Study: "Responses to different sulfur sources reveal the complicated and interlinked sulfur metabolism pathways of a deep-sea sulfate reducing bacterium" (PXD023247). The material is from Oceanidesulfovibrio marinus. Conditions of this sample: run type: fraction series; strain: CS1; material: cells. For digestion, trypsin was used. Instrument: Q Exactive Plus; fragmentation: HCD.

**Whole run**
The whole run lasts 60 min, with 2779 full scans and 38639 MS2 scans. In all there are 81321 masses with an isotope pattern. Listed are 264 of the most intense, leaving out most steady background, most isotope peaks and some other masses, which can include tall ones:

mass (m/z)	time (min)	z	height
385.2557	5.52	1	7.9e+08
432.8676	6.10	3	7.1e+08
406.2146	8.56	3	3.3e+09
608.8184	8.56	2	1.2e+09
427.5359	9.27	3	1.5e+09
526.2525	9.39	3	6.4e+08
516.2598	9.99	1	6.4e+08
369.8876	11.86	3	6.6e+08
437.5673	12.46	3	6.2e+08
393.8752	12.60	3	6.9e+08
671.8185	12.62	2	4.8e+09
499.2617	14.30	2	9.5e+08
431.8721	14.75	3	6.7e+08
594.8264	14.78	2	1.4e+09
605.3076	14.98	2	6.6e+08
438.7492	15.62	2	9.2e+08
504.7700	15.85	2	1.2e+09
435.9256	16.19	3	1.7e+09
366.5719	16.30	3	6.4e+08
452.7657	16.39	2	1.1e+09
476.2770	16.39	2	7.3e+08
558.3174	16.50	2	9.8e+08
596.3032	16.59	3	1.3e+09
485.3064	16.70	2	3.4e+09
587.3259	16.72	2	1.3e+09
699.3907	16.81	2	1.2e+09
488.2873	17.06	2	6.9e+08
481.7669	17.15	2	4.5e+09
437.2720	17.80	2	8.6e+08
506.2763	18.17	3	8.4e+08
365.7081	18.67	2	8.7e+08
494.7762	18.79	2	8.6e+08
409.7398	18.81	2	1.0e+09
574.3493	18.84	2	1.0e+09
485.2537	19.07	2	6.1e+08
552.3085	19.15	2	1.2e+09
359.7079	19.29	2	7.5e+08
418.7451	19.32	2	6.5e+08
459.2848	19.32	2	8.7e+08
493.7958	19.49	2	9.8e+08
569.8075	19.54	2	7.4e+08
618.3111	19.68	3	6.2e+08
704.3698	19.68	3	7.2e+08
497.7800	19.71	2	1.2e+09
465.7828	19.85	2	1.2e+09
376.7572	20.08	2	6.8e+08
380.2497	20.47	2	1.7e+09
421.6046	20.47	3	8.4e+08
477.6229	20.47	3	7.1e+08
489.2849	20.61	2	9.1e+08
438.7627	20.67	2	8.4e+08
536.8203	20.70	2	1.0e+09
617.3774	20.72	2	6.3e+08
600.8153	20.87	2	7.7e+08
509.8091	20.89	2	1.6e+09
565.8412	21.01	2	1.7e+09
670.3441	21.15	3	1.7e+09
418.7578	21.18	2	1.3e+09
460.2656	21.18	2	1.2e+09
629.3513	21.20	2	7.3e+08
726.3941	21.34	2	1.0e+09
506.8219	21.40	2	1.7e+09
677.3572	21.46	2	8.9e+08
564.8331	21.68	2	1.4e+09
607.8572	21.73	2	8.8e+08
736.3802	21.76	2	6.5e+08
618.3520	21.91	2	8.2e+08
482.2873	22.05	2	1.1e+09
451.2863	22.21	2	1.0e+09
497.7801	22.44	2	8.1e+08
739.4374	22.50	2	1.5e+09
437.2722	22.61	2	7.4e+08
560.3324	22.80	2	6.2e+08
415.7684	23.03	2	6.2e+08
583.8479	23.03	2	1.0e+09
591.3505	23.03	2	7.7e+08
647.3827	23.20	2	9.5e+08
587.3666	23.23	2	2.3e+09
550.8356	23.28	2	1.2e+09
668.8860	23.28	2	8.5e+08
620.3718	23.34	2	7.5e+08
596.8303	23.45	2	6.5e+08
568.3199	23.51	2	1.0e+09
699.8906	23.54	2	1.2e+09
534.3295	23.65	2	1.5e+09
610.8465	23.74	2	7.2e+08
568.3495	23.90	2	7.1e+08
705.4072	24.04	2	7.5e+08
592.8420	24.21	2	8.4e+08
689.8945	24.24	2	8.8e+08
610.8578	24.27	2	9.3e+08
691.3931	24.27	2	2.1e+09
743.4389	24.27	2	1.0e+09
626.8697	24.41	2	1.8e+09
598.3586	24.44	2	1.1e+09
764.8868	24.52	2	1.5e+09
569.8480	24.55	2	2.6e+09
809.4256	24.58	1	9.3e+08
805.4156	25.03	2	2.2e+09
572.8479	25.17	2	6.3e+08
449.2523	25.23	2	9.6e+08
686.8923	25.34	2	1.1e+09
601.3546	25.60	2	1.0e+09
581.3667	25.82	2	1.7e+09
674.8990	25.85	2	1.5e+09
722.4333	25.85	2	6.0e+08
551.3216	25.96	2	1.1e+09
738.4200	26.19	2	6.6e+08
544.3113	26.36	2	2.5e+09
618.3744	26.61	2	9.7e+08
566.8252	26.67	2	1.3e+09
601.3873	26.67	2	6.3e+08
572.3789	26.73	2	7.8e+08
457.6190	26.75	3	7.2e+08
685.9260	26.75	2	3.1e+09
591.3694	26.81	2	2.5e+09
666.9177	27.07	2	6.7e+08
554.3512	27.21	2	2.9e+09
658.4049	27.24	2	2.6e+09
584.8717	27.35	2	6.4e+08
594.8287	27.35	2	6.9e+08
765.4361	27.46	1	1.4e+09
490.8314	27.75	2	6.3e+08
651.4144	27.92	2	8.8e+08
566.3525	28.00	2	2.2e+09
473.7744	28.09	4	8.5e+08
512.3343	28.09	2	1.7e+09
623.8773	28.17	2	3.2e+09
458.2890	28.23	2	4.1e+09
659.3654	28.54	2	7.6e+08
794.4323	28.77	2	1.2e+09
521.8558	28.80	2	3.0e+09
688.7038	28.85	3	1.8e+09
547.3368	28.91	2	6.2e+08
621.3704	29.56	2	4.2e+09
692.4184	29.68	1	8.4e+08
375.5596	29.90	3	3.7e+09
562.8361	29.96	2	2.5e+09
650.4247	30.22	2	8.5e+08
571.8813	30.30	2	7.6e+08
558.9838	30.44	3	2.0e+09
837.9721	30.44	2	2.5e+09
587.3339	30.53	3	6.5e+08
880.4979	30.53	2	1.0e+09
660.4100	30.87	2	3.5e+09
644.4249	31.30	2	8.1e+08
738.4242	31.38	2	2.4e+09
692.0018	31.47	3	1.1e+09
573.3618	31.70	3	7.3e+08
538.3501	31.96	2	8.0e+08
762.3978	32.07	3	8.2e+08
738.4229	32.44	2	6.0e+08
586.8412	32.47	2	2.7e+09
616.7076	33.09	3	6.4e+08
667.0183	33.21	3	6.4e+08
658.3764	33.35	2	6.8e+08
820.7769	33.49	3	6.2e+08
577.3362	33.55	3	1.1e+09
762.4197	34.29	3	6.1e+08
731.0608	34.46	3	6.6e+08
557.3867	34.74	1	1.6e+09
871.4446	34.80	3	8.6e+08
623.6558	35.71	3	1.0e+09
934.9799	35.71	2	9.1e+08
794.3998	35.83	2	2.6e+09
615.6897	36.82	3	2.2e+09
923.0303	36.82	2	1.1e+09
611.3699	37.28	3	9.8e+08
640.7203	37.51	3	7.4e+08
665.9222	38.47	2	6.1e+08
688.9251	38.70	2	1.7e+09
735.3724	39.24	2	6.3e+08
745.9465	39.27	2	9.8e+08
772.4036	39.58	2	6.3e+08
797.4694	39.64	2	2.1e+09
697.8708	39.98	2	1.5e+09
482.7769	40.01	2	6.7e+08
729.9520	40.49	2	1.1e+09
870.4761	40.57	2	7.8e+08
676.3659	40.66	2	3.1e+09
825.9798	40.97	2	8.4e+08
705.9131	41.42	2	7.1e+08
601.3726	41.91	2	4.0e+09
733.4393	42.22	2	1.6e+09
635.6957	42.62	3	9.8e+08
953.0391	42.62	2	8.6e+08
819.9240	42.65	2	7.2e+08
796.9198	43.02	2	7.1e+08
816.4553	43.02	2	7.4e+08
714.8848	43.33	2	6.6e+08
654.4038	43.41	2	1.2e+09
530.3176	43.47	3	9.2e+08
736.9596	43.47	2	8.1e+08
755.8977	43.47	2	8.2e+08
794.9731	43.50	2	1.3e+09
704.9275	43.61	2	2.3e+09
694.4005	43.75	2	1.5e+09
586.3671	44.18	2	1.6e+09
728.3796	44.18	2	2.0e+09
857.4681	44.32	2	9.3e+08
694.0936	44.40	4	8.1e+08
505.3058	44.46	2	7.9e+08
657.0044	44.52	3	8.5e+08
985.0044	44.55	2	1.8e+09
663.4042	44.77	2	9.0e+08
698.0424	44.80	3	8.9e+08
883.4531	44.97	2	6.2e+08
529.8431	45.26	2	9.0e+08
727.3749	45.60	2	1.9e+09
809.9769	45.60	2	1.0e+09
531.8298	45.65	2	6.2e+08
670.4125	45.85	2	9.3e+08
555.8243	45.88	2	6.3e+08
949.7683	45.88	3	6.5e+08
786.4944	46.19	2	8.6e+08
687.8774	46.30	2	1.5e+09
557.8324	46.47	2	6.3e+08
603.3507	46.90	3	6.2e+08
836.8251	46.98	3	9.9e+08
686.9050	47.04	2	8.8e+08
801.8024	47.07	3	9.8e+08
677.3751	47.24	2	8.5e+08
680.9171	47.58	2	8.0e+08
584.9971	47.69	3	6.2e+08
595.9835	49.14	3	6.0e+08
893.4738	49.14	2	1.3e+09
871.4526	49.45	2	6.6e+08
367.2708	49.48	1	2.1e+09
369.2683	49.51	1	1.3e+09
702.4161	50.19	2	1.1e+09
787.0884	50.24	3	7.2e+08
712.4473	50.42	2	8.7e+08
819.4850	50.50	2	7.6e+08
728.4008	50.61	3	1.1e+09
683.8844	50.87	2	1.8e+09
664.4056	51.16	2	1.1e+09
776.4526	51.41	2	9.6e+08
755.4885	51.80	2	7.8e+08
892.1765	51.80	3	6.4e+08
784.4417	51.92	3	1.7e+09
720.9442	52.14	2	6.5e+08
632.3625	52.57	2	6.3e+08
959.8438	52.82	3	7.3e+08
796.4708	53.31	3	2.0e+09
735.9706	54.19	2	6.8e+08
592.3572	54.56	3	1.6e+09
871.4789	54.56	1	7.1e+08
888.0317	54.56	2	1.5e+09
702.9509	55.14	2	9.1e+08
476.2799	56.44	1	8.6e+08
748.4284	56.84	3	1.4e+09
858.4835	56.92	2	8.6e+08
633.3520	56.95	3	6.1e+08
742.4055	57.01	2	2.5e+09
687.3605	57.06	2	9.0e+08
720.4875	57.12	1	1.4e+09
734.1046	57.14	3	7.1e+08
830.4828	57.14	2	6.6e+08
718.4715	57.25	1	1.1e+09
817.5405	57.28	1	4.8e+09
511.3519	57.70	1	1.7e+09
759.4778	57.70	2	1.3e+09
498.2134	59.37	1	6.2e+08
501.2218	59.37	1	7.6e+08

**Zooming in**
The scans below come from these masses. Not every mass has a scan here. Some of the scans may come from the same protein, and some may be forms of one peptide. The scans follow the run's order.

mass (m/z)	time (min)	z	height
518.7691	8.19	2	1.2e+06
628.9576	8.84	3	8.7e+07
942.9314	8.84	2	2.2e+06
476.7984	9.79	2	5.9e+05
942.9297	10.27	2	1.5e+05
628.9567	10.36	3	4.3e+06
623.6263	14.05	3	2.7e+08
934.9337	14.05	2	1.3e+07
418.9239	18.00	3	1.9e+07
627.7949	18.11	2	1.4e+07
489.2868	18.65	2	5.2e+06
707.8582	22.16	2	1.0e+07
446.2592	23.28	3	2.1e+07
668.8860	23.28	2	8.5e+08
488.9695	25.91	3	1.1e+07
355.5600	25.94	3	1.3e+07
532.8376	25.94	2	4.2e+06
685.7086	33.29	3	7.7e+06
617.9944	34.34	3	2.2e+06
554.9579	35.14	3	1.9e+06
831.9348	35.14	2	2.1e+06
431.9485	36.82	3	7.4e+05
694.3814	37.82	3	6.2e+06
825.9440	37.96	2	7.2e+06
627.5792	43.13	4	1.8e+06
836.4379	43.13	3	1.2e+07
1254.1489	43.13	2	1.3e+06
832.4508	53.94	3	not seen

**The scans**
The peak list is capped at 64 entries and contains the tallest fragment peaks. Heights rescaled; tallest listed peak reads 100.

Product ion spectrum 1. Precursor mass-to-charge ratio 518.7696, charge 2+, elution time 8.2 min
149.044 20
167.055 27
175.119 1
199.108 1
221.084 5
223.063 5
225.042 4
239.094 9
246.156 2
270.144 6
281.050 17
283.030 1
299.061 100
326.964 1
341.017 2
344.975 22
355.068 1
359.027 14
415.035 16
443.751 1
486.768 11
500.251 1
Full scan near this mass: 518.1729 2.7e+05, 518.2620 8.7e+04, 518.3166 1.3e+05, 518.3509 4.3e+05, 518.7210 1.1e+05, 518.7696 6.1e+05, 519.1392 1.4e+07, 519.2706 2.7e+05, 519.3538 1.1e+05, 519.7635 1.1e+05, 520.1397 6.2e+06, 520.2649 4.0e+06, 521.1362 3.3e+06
Shortlist: not identified

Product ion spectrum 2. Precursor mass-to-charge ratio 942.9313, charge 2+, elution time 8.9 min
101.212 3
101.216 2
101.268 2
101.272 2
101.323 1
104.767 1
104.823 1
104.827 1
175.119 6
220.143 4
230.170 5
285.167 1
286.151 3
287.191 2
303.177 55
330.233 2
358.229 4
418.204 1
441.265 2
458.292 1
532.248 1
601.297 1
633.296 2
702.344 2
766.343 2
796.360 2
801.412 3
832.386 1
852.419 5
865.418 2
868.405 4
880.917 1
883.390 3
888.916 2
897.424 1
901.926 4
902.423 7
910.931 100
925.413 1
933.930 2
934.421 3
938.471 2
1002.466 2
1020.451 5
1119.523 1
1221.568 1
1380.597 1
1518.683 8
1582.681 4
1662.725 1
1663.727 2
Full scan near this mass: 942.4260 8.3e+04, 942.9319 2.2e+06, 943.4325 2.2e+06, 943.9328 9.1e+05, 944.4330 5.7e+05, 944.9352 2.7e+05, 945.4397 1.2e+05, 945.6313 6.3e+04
Shortlist:
1. [+229.1629]-GAM[+15.9949]C[+57.0215]TVHSYTNDQR | 99%
From: Glyceraldehyde-3-phosphate dehydrogenase (gap, A0A6P1ZJK8)
Peak annotations: parent-CH4SO²⁺ at 910.931; y2 at 303.177; b12-CH4SO at 1518.683; y1 at 175.119; y8 at 1020.451; whole tag at 230.170; b12 at 1582.681; b2 at 358.229; parent-NH3²⁺ at 934.421; y2-NH3 at 286.151; y7 at 883.390; b6-CH4SO at 801.412; b6 at 865.418; y5 at 633.296; parent-H2O²⁺ at 933.930; b7-CH4SO at 938.471; y6 at 796.360; b1 at 287.191; b5-CH4SO at 702.344; a2 at 330.233; b3-CH4SO at 441.265; b7 at 1002.466; b5 at 766.343; y2-H2O at 285.167; y9 at 1119.523; y3 at 418.204; b4-CH4SO at 601.297; y4 at 532.248; y11 at 1380.597

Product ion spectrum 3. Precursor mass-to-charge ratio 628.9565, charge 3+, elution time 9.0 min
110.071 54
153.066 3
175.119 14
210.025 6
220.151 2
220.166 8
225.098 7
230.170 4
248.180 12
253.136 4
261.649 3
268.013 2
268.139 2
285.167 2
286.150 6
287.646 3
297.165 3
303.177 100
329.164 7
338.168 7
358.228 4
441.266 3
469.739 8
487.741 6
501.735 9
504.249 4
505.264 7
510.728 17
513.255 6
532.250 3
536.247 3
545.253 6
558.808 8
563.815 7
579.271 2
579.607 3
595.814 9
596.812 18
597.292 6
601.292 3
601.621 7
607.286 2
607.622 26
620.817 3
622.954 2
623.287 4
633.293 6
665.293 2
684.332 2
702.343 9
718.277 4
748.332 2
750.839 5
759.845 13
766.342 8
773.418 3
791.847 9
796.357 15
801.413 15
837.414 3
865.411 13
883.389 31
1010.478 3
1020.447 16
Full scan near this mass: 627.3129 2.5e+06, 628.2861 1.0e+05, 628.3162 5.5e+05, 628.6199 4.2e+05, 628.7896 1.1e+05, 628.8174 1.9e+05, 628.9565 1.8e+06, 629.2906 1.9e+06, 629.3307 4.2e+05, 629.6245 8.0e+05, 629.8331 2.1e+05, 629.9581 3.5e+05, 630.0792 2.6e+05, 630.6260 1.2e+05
The same neutral mass as scan 2, at another charge and at about the same time. Shared peaks include scan 2's b6, y1, y2, y4, y5, y6, y7 and y8.
Shortlist:
1. [+229.1629]-GAM[+15.9949]C[+57.0215]TVHSYTNDQR | 99%
From: Glyceraldehyde-3-phosphate dehydrogenase (gap, A0A6P1ZJK8)
Peak annotations: y2 at 303.177; imm H at 110.071; y7 at 883.389; parent-CH4SO³⁺ at 607.622; y8²⁺ at 510.728; y8 at 1020.447; y6 at 796.357; b6-CH4SO at 801.413; y1 at 175.119; b6 at 865.411; b7²⁺ at 501.735; b12²⁺ at 791.847; b5-CH4SO at 702.343; b5 at 766.342; b3 at 505.264; internal HS at 225.098; y2-NH3 at 286.150; y5 at 633.293; b8²⁺ at 545.253; whole tag at 230.170; parent-H2O³⁺ isotope at 623.287; b2 at 358.228; b4-CH4SO at 601.292; b3-CH4SO at 441.266; y4 at 532.250; b8-H2O²⁺ at 536.247; a6 at 837.414; y2-H2O at 285.167; parent-H2O³⁺ at 622.954; b4 at 665.293; b5-H2O at 748.332

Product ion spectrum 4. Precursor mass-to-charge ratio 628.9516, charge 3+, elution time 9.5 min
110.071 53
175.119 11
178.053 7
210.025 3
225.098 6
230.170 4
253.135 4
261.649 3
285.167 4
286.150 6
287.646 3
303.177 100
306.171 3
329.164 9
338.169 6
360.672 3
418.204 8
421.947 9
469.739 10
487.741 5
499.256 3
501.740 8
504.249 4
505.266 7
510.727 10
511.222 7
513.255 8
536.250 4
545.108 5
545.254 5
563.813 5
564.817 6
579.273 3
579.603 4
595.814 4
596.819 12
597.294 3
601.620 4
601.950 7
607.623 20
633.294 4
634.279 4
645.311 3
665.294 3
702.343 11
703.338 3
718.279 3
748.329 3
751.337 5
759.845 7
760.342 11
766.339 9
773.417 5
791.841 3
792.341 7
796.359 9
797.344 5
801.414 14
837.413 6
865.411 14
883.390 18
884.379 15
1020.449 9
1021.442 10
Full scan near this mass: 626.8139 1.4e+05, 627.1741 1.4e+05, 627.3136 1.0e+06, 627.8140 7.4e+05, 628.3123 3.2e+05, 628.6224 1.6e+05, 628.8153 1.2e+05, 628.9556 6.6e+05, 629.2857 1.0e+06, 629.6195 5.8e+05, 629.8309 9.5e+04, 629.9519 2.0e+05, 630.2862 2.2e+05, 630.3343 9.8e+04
Same precursor as scan 3. Recurring here: scan 3's b12²⁺, y1, y2, y5, y6, y7, y8 and y8²⁺.
Shortlist:
1. [+229.1629]-GAM[+15.9949]C[+57.0215]TVHSYTNDQR | 90%
From: Glyceraldehyde-3-phosphate dehydrogenase (gap, A0A6P1ZJK8)
Peak annotations: y2 at 303.177; imm H at 110.071; parent-CH4SO³⁺ at 607.623; y7 at 883.390; b6-CH4SO at 801.414; b6 at 865.411; y1 at 175.119; b5-CH4SO at 702.343; y8²⁺ at 510.727; b5 at 766.339; y6 at 796.359; y8 at 1020.449; y3 at 418.204; b7²⁺ at 501.740; b3 at 505.266; internal HS at 225.098; a6 at 837.413; y2-NH3 at 286.150; b8²⁺ at 545.254; whole tag at 230.170; b8-H2O²⁺ at 536.250; y2-H2O at 285.167; y5 at 633.294; b12²⁺ at 791.841; b5-H2O at 748.329; b4 at 665.294

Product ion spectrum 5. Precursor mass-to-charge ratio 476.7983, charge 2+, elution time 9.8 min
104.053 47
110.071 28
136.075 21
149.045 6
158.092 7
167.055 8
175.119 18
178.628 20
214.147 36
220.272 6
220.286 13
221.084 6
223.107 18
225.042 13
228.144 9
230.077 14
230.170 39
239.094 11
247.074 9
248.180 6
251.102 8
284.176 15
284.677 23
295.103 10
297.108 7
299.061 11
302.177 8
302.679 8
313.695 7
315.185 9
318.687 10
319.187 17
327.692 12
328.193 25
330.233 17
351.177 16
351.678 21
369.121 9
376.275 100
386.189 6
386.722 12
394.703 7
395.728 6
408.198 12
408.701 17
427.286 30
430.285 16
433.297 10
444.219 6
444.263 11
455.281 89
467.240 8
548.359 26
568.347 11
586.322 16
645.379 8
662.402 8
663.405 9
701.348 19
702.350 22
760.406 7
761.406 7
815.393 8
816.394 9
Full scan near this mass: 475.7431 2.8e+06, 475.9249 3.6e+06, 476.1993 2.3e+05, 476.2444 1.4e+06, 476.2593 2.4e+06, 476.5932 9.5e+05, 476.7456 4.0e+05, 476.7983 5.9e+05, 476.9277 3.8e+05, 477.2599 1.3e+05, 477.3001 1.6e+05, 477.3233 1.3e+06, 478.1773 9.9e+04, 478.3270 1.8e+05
Shortlist: not identified

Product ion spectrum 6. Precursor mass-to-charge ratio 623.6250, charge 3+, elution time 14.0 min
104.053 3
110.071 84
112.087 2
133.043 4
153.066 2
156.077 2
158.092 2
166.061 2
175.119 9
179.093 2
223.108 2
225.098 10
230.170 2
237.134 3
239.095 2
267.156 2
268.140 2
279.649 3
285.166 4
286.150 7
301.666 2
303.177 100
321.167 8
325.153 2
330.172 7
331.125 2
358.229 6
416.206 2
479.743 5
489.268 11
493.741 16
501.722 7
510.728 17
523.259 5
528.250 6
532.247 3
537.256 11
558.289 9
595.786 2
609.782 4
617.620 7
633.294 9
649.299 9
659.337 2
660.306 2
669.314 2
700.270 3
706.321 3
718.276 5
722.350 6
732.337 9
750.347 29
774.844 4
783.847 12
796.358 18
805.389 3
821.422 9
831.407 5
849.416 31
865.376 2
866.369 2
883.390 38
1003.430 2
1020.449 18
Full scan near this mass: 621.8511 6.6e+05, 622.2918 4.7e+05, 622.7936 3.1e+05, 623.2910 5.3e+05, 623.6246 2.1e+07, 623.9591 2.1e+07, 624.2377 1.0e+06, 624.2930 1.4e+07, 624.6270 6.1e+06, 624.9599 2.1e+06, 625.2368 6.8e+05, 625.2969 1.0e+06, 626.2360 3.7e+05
Relative to scan 4, this peptide measures about 15.98 Da lighter. Shared peaks include scan 4's y1, y2, y5, y6, y7, y8 and y8²⁺. Shifted by that mass, divided by the ion's charge: scan 4's b4 to 649.299, b5 to 750.347, b6 to 849.416, b7²⁺ to 493.741, b8²⁺ to 537.256.
Shortlist:
1. [+229.1629]-GAMC[+57.0215]TVHSYTNDQR | 99%
From: Glyceraldehyde-3-phosphate dehydrogenase (gap, A0A6P1ZJK8)
Peak annotations: y2 at 303.177; imm H at 110.071; y7 at 883.390; b6 at 849.416; b5 at 750.347; y8 at 1020.449; y6 at 796.358; y8²⁺ at 510.728; b7²⁺ at 493.741; b12²⁺ at 783.847; b8²⁺ at 537.256; b3 at 489.268; internal HS at 225.098; b5-H2O at 732.337; a6 at 821.422; b4 at 649.299; y5 at 633.294; y1 at 175.119; parent-H2O³⁺ at 617.620; y8-H2O²⁺ at 501.722; y2-NH3 at 286.150; b8-H2O²⁺ at 528.250; b2 at 358.229; a5 at 722.350; b6-H2O at 831.407; b12-H2O²⁺ at 774.844; imm C(cam) at 133.043; y2-H2O at 285.166; b9-H2O²⁺ at 609.782; y4 at 532.247; imm M at 104.053; internal VH at 237.134; y1-NH3 at 158.092; y7-H2O at 865.376; internal TND at 331.125; whole tag at 230.170; y8-NH3 at 1003.430; b10-H2O²⁺ at 660.306; y7-NH3 at 866.369; imm R-NH3 at 112.087; b10²⁺ at 669.314

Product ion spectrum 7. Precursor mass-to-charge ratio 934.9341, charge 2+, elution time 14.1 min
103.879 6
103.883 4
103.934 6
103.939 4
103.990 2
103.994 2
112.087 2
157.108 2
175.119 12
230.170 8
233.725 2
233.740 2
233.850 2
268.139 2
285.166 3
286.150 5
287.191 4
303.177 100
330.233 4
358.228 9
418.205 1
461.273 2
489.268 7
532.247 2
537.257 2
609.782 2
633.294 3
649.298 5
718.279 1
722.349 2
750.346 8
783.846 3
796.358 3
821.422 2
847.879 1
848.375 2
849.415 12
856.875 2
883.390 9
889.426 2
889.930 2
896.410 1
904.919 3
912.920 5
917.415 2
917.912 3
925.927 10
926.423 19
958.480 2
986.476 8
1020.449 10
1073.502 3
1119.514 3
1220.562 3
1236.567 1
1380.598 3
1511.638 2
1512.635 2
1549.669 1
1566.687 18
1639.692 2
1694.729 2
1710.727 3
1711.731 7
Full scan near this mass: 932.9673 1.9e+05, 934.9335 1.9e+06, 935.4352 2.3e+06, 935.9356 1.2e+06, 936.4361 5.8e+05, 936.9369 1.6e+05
Same neutral mass as scan 6, at another charge and at about the same time. The peaks in common include that scan's b12²⁺, y1, y2, y4, y5, y6, y7 and y8.
Shortlist:
1. [+229.1629]-GAMC[+57.0215]TVHSYTNDQR | 99%
From: Glyceraldehyde-3-phosphate dehydrogenase (gap, A0A6P1ZJK8)
Peak annotations: y2 at 303.177; parent-NH3²⁺ at 926.423; b12 at 1566.687; y1 at 175.119; b6 at 849.415; parent-H2O²⁺ at 925.927; y8 at 1020.449; b2 at 358.228; y7 at 883.390; whole tag at 230.170; b7 at 986.476; b5 at 750.346; b3 at 489.268; y2-NH3 at 286.150; b4 at 649.298; a2 at 330.233; b1 at 287.191; y5 at 633.294; b12²⁺ at 783.846; b8 at 1073.502; y9 at 1119.514; y11 at 1380.598; y2-H2O at 285.166; y6 at 796.358; y10 at 1220.562; a6 at 821.422; a7 at 958.480; b9-H2O²⁺ at 609.782; y12 isotope at 1512.635; y4 at 532.247; a5 at 722.349; y1-H2O at 157.108; y12 at 1511.638; b13²⁺ isotope at 848.375; imm R-NH3 at 112.087; a3 at 461.273; b8²⁺ at 537.257; b13 at 1694.729; b13²⁺ at 847.879; b12-NH3 at 1549.669; b9 at 1236.567; y3 at 418.205

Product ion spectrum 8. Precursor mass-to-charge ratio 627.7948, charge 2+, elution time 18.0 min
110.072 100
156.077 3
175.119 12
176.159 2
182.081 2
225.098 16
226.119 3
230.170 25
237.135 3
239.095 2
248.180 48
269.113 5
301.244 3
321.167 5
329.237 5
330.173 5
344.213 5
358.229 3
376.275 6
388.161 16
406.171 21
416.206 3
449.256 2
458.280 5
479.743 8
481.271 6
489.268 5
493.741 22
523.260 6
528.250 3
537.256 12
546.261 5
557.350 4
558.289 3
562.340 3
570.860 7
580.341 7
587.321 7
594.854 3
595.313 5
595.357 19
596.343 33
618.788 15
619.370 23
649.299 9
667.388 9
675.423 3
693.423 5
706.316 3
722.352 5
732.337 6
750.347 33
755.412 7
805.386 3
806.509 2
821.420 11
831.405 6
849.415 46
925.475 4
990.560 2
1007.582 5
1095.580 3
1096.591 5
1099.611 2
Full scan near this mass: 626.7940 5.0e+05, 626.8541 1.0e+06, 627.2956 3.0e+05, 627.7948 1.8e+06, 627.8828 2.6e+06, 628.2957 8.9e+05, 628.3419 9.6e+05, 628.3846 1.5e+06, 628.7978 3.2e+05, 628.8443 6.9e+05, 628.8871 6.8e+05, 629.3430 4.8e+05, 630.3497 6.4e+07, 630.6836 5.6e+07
Compared with scan 6, the neutral mass is about 614.28 Da lighter. Recurring here: that scan's b2, b3, b4, b5, b6, b7²⁺ and b8²⁺. Shifted by that mass: scan 6's y6 to 182.081 (y1 here), y7 to 269.113 (y2 here), y8 to 406.171 (y3 here).
Shortlist:
1. [+229.1629]-GAMC[+57.0215]TVHSY | 99%
From: Glyceraldehyde-3-phosphate dehydrogenase (gap, A0A6P1ZJK8)
Peak annotations: imm H at 110.072; b6 at 849.415; b5 at 750.347; whole tag at 230.170; b7²⁺ at 493.741; y3 at 406.171; y3-H2O at 388.161; internal HS at 225.098; parent-H2O²⁺ at 618.788; b8²⁺ at 537.256; a6 at 821.420; b4 at 649.299; b5-H2O at 732.337; b6-H2O at 831.405; y2 at 269.113; b3 at 489.268; a5 at 722.352; internal VH at 237.135; b8-H2O²⁺ at 528.250; b2 at 358.229; y1 at 182.081

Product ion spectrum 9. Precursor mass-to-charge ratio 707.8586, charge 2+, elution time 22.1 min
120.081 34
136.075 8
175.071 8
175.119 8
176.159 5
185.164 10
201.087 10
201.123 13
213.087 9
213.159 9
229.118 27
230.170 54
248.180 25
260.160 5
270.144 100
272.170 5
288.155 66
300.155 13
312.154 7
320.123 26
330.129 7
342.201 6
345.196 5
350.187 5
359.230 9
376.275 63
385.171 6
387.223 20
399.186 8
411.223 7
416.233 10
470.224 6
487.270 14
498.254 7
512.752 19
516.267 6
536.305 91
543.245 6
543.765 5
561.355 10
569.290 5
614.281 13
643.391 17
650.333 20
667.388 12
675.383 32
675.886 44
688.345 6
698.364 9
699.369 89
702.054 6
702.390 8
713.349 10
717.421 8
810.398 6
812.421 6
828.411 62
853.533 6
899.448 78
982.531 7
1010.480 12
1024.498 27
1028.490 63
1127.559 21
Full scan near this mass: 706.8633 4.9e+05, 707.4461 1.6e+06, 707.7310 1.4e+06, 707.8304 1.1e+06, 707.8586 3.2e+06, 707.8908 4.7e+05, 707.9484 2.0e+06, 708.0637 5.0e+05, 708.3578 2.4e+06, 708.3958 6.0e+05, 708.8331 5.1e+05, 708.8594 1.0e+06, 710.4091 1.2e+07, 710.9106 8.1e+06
Shortlist:
1. SSIVEAEYC[+57.0215]K[+229.1629] | 99%
From: Glyceraldehyde-3-phosphate dehydrogenase (gap, A0A6P1ZJK8)
Peak annotations: b3-H2O at 270.144; y2 at 536.305; y3 at 699.369; y5 at 899.448; b3 at 288.155; y1 at 376.275; y6 at 1028.490; y4 at 828.411; whole tag at 230.170; internal VE at 229.118; y7 at 1127.559; b4 at 387.223; internal SI at 201.123; internal VEA at 300.155; y6-H2O at 1010.480; internal IV-CO at 185.164; internal EA at 201.087; a4 at 359.230; internal IV at 213.159; b2 at 175.071; imm Y at 136.075; b5-H2O at 498.254; internal EAE at 330.129; y4-H2O at 810.398; b5 at 516.267; internal IVE at 342.201; a3 at 260.160; b6-H2O at 569.290

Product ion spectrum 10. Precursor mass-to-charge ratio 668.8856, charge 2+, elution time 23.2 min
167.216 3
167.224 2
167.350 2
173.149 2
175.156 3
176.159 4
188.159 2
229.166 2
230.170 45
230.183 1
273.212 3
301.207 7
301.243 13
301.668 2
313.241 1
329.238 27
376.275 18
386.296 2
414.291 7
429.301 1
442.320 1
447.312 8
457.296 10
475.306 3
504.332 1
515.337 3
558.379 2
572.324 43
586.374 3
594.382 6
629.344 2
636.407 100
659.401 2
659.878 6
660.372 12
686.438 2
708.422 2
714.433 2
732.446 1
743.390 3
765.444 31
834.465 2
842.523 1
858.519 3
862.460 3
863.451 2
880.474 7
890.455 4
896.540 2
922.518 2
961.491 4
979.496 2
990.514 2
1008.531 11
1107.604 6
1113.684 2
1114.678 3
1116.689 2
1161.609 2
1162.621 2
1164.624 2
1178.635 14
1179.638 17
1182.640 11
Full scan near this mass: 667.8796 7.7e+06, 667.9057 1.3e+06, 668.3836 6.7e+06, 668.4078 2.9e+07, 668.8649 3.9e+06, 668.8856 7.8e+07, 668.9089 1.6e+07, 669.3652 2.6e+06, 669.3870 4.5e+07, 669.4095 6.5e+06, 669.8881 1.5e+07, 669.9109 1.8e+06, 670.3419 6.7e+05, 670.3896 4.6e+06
Shortlist:
1. [+229.1629]-VQDGNFAK[+229.1629] | 99%
From: Glyceraldehyde-3-phosphate dehydrogenase (gap, A0A6P1ZJK8)
Peak annotations: whole tag at 230.170; b3 at 572.324; y5 at 765.444; b1 at 329.238; y1 at 376.275; a1 at 301.243; parent-NH3²⁺ at 660.372; y7 at 1008.531; b2 at 457.296; y2 at 447.312; y6 at 880.474; parent-H2O²⁺ at 659.878; y3 at 594.382; b7 at 961.491; b6 at 890.455; b5 at 743.390; y6-H2O at 862.460; b4 at 629.344; y7-H2O at 990.514; y6-NH3 at 863.451; y4 at 708.422; a2 at 429.301
Probably co-isolated: [+229.1629]-AITAQM[+15.9949]VK[+229.1629]/2 at m/z 668.41, with b2 at 414.291; b3 at 515.337; b4 at 586.374; b5 at 714.433; y6 at 922.518

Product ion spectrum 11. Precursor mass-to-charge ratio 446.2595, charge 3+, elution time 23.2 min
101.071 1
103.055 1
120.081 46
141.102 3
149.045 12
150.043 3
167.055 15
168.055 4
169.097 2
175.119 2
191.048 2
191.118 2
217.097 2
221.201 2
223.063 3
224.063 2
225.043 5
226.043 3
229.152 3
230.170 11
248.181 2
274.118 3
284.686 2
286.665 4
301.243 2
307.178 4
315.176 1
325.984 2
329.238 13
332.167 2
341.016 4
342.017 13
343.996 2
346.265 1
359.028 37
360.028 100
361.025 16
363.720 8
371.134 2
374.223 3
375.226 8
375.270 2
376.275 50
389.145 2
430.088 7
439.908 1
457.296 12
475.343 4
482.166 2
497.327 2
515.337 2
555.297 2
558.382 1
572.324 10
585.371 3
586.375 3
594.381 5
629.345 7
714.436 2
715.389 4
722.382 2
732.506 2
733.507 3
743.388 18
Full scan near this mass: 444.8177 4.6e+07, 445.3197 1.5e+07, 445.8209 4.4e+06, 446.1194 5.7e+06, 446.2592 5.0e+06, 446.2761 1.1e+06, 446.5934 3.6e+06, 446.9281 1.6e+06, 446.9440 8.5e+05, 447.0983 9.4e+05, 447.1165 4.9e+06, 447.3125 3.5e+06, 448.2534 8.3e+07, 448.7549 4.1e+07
Same neutral mass as scan 10, at another charge and at about the same time. Shared peaks include scan 10's b1, b2, b3, b4, b5, y1 and y3.
Shortlist:
1. [+229.1629]-VQDGNFAK[+229.1629] | 99%
From: Glyceraldehyde-3-phosphate dehydrogenase (gap, A0A6P1ZJK8)
Peak annotations: y1 at 376.275; imm F at 120.081; b5 at 743.388; b1 at 329.238; b2 at 457.296; whole tag at 230.170; b3 at 572.324; b4 at 629.345; y3 at 594.381; a5 at 715.389; a1 at 301.243; b3-NH3 at 555.297; imm Q at 101.071

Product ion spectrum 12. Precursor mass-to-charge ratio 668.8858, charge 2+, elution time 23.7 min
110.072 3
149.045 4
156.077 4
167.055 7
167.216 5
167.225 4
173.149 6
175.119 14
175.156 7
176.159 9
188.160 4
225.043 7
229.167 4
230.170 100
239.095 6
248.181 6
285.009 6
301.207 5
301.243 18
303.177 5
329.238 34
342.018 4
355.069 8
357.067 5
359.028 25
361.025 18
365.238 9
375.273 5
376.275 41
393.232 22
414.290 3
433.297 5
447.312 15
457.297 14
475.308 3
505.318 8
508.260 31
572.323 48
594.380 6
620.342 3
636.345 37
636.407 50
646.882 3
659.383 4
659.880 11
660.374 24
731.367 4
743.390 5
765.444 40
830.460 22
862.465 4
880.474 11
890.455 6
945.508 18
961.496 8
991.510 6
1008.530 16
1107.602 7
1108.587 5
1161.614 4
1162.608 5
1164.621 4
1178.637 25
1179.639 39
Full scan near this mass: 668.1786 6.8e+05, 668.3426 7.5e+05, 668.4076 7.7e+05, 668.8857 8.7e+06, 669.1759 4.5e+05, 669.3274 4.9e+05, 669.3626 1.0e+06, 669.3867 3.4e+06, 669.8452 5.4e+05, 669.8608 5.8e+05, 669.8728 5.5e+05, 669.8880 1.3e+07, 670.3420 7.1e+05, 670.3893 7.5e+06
Same neutral mass as scan 11, in a different charge state. Recurring here: that scan's b1, b2, b3, b5, y1 and y3.
Shortlist:
1. [+229.1629]-VQDGNFAK[+229.1629] | 99%
From: Glyceraldehyde-3-phosphate dehydrogenase (gap, A0A6P1ZJK8)
Peak annotations: whole tag at 230.170; b3 at 572.323; y1 at 376.275; y5 at 765.444; b1 at 329.238; parent-NH3²⁺ at 660.374; a1 at 301.243; y7 at 1008.530; y2 at 447.312; b2 at 457.297; y6 at 880.474; parent-H2O²⁺ at 659.880; b7 at 961.496; y3 at 594.380; b6 at 890.455; y7-NH3 at 991.510; b5 at 743.390; y6-H2O at 862.465

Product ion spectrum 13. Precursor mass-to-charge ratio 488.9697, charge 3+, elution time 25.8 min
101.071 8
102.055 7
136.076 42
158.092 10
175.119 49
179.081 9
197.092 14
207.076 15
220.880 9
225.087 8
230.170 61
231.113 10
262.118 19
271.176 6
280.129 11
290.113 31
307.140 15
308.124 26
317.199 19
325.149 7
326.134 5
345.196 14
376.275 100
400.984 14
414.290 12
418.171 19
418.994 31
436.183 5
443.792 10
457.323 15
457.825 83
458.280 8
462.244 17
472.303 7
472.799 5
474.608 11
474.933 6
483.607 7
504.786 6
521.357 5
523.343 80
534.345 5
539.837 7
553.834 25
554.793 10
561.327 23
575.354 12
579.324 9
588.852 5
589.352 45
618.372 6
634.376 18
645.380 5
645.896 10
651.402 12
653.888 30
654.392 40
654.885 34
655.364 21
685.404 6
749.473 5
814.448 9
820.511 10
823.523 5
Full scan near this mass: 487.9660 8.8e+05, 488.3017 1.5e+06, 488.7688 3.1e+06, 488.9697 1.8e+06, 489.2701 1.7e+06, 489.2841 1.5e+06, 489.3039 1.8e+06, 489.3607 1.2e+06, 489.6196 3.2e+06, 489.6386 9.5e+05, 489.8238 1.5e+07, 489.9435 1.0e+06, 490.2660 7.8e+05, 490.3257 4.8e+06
Shortlist:
1. [+229.1629]-GK[+229.1629]LEGYALR | 60%
2. anything else | 40%
From: Glyceraldehyde-3-phosphate dehydrogenase (gap, A0A6P1ZJK8), if the peptide is right
Peak annotations: whole tag at 230.170; y1 at 175.119; b7²⁺ at 589.352; imm Y at 136.076; b6²⁺ at 553.834; b4²⁺ at 443.792; y1-NH3 at 158.092; b8²⁺ at 645.896; y5 at 579.324; b5²⁺ at 472.303; imm E at 102.055; y2-NH3 at 271.176

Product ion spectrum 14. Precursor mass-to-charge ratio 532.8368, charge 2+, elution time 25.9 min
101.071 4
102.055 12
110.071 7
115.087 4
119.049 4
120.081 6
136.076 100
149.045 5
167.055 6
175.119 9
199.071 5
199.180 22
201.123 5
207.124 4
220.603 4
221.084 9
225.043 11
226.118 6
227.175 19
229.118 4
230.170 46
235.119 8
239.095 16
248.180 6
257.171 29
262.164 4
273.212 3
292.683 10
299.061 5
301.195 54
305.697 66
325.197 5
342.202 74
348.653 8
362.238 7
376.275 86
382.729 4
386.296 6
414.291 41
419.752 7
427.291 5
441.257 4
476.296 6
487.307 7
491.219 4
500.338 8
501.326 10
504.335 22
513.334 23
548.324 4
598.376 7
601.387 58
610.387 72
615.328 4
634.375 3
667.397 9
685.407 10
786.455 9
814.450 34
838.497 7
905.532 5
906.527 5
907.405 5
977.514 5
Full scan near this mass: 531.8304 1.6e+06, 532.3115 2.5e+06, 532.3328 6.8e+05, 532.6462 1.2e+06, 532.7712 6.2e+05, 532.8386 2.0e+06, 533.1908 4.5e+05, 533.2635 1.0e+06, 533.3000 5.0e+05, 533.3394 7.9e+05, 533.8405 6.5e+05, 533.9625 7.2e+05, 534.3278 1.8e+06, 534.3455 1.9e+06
Shortlist:
1. ILDLPHK[+229.1629] | 99%
From: Glyceraldehyde-3-phosphate dehydrogenase (gap, A0A6P1ZJK8)
Peak annotations: y1 at 376.275; b3 at 342.202; y3 at 610.387; whole tag at 230.170; y2 at 513.334; a2 at 199.180; b2 at 227.175; y5 at 838.497; y4²⁺ at 362.238; imm H at 110.071; y5²⁺ at 419.752; y6²⁺ at 476.296

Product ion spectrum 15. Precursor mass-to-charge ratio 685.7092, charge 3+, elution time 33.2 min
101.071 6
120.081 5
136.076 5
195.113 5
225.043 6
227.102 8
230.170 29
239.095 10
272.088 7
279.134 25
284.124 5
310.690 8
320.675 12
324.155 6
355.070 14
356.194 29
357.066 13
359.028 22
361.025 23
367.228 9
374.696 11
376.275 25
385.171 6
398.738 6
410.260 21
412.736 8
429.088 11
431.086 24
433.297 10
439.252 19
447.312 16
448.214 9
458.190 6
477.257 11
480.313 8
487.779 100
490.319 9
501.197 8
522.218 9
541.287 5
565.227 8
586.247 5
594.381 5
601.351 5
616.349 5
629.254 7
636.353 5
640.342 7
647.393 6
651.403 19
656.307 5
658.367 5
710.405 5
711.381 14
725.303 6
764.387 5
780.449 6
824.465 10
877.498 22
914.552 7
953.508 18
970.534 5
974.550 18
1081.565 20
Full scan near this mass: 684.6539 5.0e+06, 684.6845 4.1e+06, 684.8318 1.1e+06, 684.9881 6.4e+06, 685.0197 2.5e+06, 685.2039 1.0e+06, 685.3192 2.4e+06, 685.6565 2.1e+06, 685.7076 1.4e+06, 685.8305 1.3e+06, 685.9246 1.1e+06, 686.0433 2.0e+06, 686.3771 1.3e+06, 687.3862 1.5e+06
Shortlist:
1. [+229.1629]-HIC[+57.0215]ALEQPPEGFAK[+229.1629] | 99%
From: Formamidopyrimidine-DNA glycosylase (mutM, A0ABX6NKI1)
Peak annotations: y7²⁺ at 487.779; whole tag at 230.170; b4²⁺ at 356.194; y1 at 376.275; y6 at 877.498; b7 at 1081.565; y4 at 651.403; y6²⁺ at 439.252; y7 at 974.550; b6 at 953.508; y2 at 447.312; b4 at 711.381; b3²⁺ at 320.675; b6²⁺ at 477.257; b5 at 824.465; b1 at 367.228; b2 at 480.313; b5²⁺ at 412.736; internal PE at 227.102; b3 at 640.342; internal PPE at 324.155; y5 at 780.449; imm Q at 101.071; b7²⁺ at 541.287; y3 at 594.381; imm F at 120.081; internal PEG at 284.124; internal PP at 195.113

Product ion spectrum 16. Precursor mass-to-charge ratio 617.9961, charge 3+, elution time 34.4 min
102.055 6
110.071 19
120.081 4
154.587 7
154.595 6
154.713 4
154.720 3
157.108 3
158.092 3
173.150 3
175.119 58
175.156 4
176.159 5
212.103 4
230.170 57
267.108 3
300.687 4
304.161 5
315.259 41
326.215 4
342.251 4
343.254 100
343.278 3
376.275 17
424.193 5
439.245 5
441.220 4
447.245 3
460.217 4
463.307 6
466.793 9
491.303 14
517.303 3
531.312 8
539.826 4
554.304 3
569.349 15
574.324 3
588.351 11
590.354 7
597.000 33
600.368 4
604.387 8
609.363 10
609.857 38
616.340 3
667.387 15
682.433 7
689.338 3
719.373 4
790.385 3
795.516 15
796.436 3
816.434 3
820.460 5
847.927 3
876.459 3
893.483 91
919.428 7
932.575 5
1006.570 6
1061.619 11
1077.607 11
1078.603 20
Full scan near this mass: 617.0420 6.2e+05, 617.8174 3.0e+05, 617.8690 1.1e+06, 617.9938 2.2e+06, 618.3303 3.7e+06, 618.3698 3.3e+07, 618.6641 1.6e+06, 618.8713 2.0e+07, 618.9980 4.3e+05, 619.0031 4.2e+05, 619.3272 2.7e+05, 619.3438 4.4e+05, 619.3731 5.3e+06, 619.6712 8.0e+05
Shortlist: no reliable match

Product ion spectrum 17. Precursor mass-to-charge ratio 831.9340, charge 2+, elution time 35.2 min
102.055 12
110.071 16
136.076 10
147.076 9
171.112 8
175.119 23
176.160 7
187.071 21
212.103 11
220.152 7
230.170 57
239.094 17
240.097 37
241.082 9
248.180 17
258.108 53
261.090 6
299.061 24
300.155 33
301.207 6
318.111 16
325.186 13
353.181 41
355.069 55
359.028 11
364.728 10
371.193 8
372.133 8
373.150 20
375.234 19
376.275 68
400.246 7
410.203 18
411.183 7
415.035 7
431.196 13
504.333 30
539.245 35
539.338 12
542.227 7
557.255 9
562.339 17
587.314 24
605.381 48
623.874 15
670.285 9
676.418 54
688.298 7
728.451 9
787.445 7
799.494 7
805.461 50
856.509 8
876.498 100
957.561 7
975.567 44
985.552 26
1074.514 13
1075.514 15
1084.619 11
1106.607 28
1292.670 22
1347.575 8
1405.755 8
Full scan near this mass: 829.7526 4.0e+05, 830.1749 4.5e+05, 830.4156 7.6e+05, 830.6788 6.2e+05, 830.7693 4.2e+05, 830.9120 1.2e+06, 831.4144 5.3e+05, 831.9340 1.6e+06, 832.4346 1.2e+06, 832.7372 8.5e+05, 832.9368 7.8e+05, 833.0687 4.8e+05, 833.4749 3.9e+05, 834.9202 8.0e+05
Shortlist:
1. EQLGEMVAEATQK[+229.1629] | 99%
From: ATP synthase subunit b (atpF, A0A6P1ZK30)
Peak annotations: y6 at 876.498; y1 at 376.275; whole tag at 230.170; y4 at 676.418; b2 at 258.108; y5 at 805.461; y3 at 605.381; y7 at 975.567; b3-H2O at 353.181; b2-H2O at 240.097; b5-H2O at 539.245; internal LGE at 300.155; y2 at 504.333; y8 at 1106.607; y10 at 1292.670; internal GE at 187.071; b4-H2O at 410.203; internal GEM at 318.111; internal LGEM at 431.196; a1 at 102.055; b6-H2O at 670.285; b5 at 557.255; b2-NH3 at 241.082; y11 at 1405.755; internal LG at 171.112; b3 at 371.193; b4-NH3 at 411.183; b6 at 688.298; y5-H2O at 787.445; y7-H2O at 957.561; internal EM at 261.090

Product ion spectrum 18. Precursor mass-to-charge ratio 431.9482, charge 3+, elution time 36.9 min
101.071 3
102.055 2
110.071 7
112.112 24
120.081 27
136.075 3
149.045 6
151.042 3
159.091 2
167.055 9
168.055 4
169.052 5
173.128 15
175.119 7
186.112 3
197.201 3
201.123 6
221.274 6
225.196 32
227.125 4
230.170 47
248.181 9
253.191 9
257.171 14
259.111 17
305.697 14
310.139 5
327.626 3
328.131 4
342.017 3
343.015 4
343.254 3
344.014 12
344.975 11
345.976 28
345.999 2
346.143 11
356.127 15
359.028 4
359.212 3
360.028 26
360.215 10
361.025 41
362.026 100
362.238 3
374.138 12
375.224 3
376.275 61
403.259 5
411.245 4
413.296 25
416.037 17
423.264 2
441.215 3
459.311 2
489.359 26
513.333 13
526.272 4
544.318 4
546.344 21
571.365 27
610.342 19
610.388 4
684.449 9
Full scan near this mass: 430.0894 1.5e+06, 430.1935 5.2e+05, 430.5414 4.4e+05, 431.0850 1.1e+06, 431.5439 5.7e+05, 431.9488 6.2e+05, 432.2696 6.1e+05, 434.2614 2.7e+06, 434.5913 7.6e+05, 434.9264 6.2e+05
Against scan 14, this peptide measures about 229.16 Da heavier. Shared peaks include scan 14's y1, y2, y3 and y4²⁺. Moved by the same mass: scan 14's b3 to 571.365.
Shortlist:
1. [+229.1629]-ILDLPHK[+229.1629] | 95%
From: Glyceraldehyde-3-phosphate dehydrogenase (gap, A0A6P1ZJK8)
Peak annotations: y1 at 376.275; whole tag at 230.170; b3 at 571.365; y2²⁺ at 257.171; y3²⁺ at 305.697; y2 at 513.333; b4 at 684.449; imm H at 110.071; y3 at 610.388; y4²⁺ at 362.238; b1 at 343.254

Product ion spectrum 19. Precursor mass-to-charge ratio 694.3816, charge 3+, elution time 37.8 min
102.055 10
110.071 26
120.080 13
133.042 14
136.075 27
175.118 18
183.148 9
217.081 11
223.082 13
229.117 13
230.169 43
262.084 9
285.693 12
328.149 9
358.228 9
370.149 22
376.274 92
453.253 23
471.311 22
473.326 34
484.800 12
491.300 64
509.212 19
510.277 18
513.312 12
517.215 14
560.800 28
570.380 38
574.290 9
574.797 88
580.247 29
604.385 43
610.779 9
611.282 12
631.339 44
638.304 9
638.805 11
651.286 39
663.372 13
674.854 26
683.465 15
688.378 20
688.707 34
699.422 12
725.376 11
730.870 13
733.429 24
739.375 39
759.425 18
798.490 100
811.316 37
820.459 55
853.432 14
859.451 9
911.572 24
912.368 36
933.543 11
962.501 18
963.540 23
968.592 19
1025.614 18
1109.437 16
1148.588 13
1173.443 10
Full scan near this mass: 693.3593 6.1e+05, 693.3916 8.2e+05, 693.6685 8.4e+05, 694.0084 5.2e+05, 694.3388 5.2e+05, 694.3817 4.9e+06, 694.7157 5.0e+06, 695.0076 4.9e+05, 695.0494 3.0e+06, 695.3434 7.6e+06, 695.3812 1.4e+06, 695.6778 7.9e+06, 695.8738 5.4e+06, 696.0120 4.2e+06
Shortlist:
1. [+229.1629]-RYNIENELSELDK[+229.1629] | 99%
From: ATP synthase subunit b (atpF, A0A6P1ZK30)
Peak annotations: y1 at 376.274; b7²⁺ at 574.797; y2 at 491.300; y5 at 820.459; b8²⁺ at 631.339; y3 at 604.385; whole tag at 230.169; b10²⁺ at 739.375; parent-NH3³⁺ at 688.707; imm Y at 136.075; b9²⁺ at 674.854; y4 at 733.429; b5²⁺ at 453.253; parent-H2O³⁺ at 688.378; b6²⁺ at 510.277; b12²⁺ at 853.432; b3 at 663.372; internal LD at 229.117; b7 at 1148.588; internal SE at 217.081; y6 at 933.543; imm E at 102.055
Probably co-isolated: [+229.1629]-QIVLDIGGM[+15.9949]TC[+57.0215]AAC[+57.0215]SSR/3 at m/z 695.34, with y1 at 175.118; b2 at 471.311; y4 at 509.212; b3 at 570.380; y5 at 580.247; y6 at 651.286; b4 at 683.465; b5 at 798.490; y7 at 811.316; b6 at 911.572; y8 at 912.368; b7 at 968.592; b8 at 1025.614; y11 at 1173.443

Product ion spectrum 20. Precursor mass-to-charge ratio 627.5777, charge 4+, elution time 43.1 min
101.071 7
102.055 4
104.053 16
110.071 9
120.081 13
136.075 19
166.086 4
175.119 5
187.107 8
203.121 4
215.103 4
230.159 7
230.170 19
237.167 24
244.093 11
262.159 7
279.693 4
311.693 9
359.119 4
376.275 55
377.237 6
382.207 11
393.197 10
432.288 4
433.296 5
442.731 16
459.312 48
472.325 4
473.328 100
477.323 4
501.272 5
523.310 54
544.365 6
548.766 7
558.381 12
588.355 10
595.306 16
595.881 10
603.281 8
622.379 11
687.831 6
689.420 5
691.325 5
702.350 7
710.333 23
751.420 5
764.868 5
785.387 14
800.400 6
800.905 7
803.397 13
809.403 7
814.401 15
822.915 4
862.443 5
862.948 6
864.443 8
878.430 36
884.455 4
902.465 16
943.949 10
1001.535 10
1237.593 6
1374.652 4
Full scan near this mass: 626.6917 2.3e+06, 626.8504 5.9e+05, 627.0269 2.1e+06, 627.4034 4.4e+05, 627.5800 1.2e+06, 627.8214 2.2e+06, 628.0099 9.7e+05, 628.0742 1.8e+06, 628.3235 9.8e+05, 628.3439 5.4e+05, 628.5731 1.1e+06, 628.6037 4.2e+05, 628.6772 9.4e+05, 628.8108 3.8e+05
Shortlist:
1. [+229.1629]-EEDVTVVLGVNEDQYDPK[+229.1629] | 99%
From: Glyceraldehyde-3-phosphate dehydrogenase (gap, A0A6P1ZJK8)
Peak annotations: y2 at 473.328; y1 at 376.275; y2²⁺ at 237.167; imm Y at 136.075; whole tag at 230.170; b6 at 902.465; b5-H2O at 785.387; b5 at 803.397; y3 at 588.355; b7 at 1001.535; b3 at 603.281; imm Q at 101.071; b4 at 702.350; y8 at 1237.593; y5-NH3 at 862.443; y4 at 751.420; internal NED at 359.119; b6-H2O at 884.455; imm E at 102.055

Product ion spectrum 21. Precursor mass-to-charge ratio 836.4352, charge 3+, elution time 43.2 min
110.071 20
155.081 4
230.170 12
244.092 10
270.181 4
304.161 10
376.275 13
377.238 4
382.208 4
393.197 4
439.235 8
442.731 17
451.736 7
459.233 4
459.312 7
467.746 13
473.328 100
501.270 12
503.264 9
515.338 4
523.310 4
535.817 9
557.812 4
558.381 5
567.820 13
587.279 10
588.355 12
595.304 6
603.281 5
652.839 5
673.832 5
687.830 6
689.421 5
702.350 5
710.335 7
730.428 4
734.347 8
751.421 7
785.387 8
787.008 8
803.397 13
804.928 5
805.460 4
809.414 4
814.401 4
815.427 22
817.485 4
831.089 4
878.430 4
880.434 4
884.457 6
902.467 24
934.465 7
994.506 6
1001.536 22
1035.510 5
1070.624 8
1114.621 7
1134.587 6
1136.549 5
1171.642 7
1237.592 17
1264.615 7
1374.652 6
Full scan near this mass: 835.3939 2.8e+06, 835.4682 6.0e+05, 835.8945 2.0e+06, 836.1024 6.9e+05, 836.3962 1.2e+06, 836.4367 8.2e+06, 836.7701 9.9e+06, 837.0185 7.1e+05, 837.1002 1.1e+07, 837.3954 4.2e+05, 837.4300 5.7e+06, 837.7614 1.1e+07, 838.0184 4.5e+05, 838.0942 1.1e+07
The same neutral mass as scan 20, at another charge and at about the same time. The peaks in common include that scan's b5, b6, b7, y1, y2, y3, y4 and y8.
Shortlist:
1. [+229.1629]-EEDVTVVLGVNEDQYDPK[+229.1629] | 99%
From: Glyceraldehyde-3-phosphate dehydrogenase (gap, A0A6P1ZJK8)
Peak annotations: y2 at 473.328; b6 at 902.467; b7 at 1001.536; y8 at 1237.592; y1 at 376.275; b5 at 803.397; y3 at 588.355; whole tag at 230.170; internal NE at 244.092; b5-H2O at 785.387; b9 at 1171.642; b8 at 1114.621; y4 at 751.421; y6 at 994.506; b6-H2O at 884.457; b4 at 702.350; b3 at 603.281; internal VLG at 270.181

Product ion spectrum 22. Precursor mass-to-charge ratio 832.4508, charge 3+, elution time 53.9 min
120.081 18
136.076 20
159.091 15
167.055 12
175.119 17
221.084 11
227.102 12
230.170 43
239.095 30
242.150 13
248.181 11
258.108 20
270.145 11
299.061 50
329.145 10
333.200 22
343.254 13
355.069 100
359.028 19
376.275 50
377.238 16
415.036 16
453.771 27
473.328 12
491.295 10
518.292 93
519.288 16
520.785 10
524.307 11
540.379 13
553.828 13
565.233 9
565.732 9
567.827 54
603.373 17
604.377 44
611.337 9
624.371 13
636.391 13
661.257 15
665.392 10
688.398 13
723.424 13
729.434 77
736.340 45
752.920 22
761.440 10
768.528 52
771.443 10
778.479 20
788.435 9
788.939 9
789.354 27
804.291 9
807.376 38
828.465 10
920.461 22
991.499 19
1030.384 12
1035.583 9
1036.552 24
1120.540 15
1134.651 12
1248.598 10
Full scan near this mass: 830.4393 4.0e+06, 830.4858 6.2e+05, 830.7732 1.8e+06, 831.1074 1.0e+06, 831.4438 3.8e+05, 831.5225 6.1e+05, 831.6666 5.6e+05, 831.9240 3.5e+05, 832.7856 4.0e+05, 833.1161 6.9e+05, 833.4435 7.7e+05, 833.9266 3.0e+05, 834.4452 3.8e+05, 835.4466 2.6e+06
Shortlist:
1. [+229.1629]-LHNAIQEVLQEAIAGC[+57.0215]GSSIR | 99%
From: Formamidopyrimidine-DNA glycosylase (mutM, A0ABX6NKI1)
Peak annotations: b7²⁺ at 518.292; b8²⁺ at 567.827; y7 at 736.340; whole tag at 230.170; y8 at 807.376; b6²⁺ at 453.771; b11²⁺ at 752.920; y9 at 920.461; b4²⁺ at 333.200; b5 at 778.479; y10 at 991.499; y1 at 175.119; y5 at 519.288; y11 at 1120.540; b9²⁺ at 624.371; b1 at 343.254; b10²⁺ at 688.398; internal IAG at 242.150; b8 at 1134.651; y12 at 1248.598; internal QEA at 329.145; b4 at 665.392; b7 at 1035.583; b12²⁺ isotope at 788.939; b12²⁺ at 788.435

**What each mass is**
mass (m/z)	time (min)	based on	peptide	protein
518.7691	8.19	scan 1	not assigned	-
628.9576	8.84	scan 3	[+229.1629]-GAM[+15.9949]C[+57.0215]TVHSYTNDQR	gap
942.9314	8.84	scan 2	[+229.1629]-GAM[+15.9949]C[+57.0215]TVHSYTNDQR	gap
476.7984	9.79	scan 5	not assigned	-
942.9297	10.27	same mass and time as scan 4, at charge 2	[+229.1629]-GAM[+15.9949]C[+57.0215]TVHSYTNDQR	gap
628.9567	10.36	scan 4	[+229.1629]-GAM[+15.9949]C[+57.0215]TVHSYTNDQR	gap
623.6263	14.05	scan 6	[+229.1629]-GAMC[+57.0215]TVHSYTNDQR	gap
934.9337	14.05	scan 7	[+229.1629]-GAMC[+57.0215]TVHSYTNDQR	gap
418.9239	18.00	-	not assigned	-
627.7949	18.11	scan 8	[+229.1629]-GAMC[+57.0215]TVHSY	gap
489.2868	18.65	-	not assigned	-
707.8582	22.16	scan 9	SSIVEAEYC[+57.0215]K[+229.1629]	gap
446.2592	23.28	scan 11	[+229.1629]-VQDGNFAK[+229.1629]	gap
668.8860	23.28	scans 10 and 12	[+229.1629]-VQDGNFAK[+229.1629]	gap
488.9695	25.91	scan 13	[+229.1629]-GK[+229.1629]LEGYALR (uncertain)	gap, if the peptide is right
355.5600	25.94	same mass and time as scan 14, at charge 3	ILDLPHK[+229.1629]	gap
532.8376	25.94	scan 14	ILDLPHK[+229.1629]	gap
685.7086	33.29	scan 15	[+229.1629]-HIC[+57.0215]ALEQPPEGFAK[+229.1629]	mutM
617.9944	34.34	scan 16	not assigned	-
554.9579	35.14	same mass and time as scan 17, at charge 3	EQLGEMVAEATQK[+229.1629]	atpF
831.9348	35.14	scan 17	EQLGEMVAEATQK[+229.1629]	atpF
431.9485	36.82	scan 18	[+229.1629]-ILDLPHK[+229.1629]	gap
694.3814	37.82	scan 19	[+229.1629]-RYNIENELSELDK[+229.1629]	atpF
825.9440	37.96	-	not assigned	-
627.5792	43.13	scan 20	[+229.1629]-EEDVTVVLGVNEDQYDPK[+229.1629]	gap
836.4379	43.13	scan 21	[+229.1629]-EEDVTVVLGVNEDQYDPK[+229.1629]	gap
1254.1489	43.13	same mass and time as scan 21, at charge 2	[+229.1629]-EEDVTVVLGVNEDQYDPK[+229.1629]	gap
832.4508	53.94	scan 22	[+229.1629]-LHNAIQEVLQEAIAGC[+57.0215]GSSIR	mutM

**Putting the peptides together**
- Scans 2, 3, 4, 6, 7, 8, 9, 10, 11, 12, 14, 18, 20 and 21: 6 peptides of Glyceraldehyde-3-phosphate dehydrogenase (gap, A0A6P1ZJK8). These scans cover residues 128-145, 176-196 and 294-311 of its 338 residues. Scan 13 may belong here too.
- Scans 15 and 22: 2 peptides of Formamidopyrimidine-DNA glycosylase (mutM, A0ABX6NKI1). These scans cover residues 30-43 and 204-224 of its 276 residues.
- Scans 17 and 19: 2 peptides of ATP synthase subunit b (atpF, A0A6P1ZK30). These scans cover residues 73-85 and 158-170 of its 195 residues.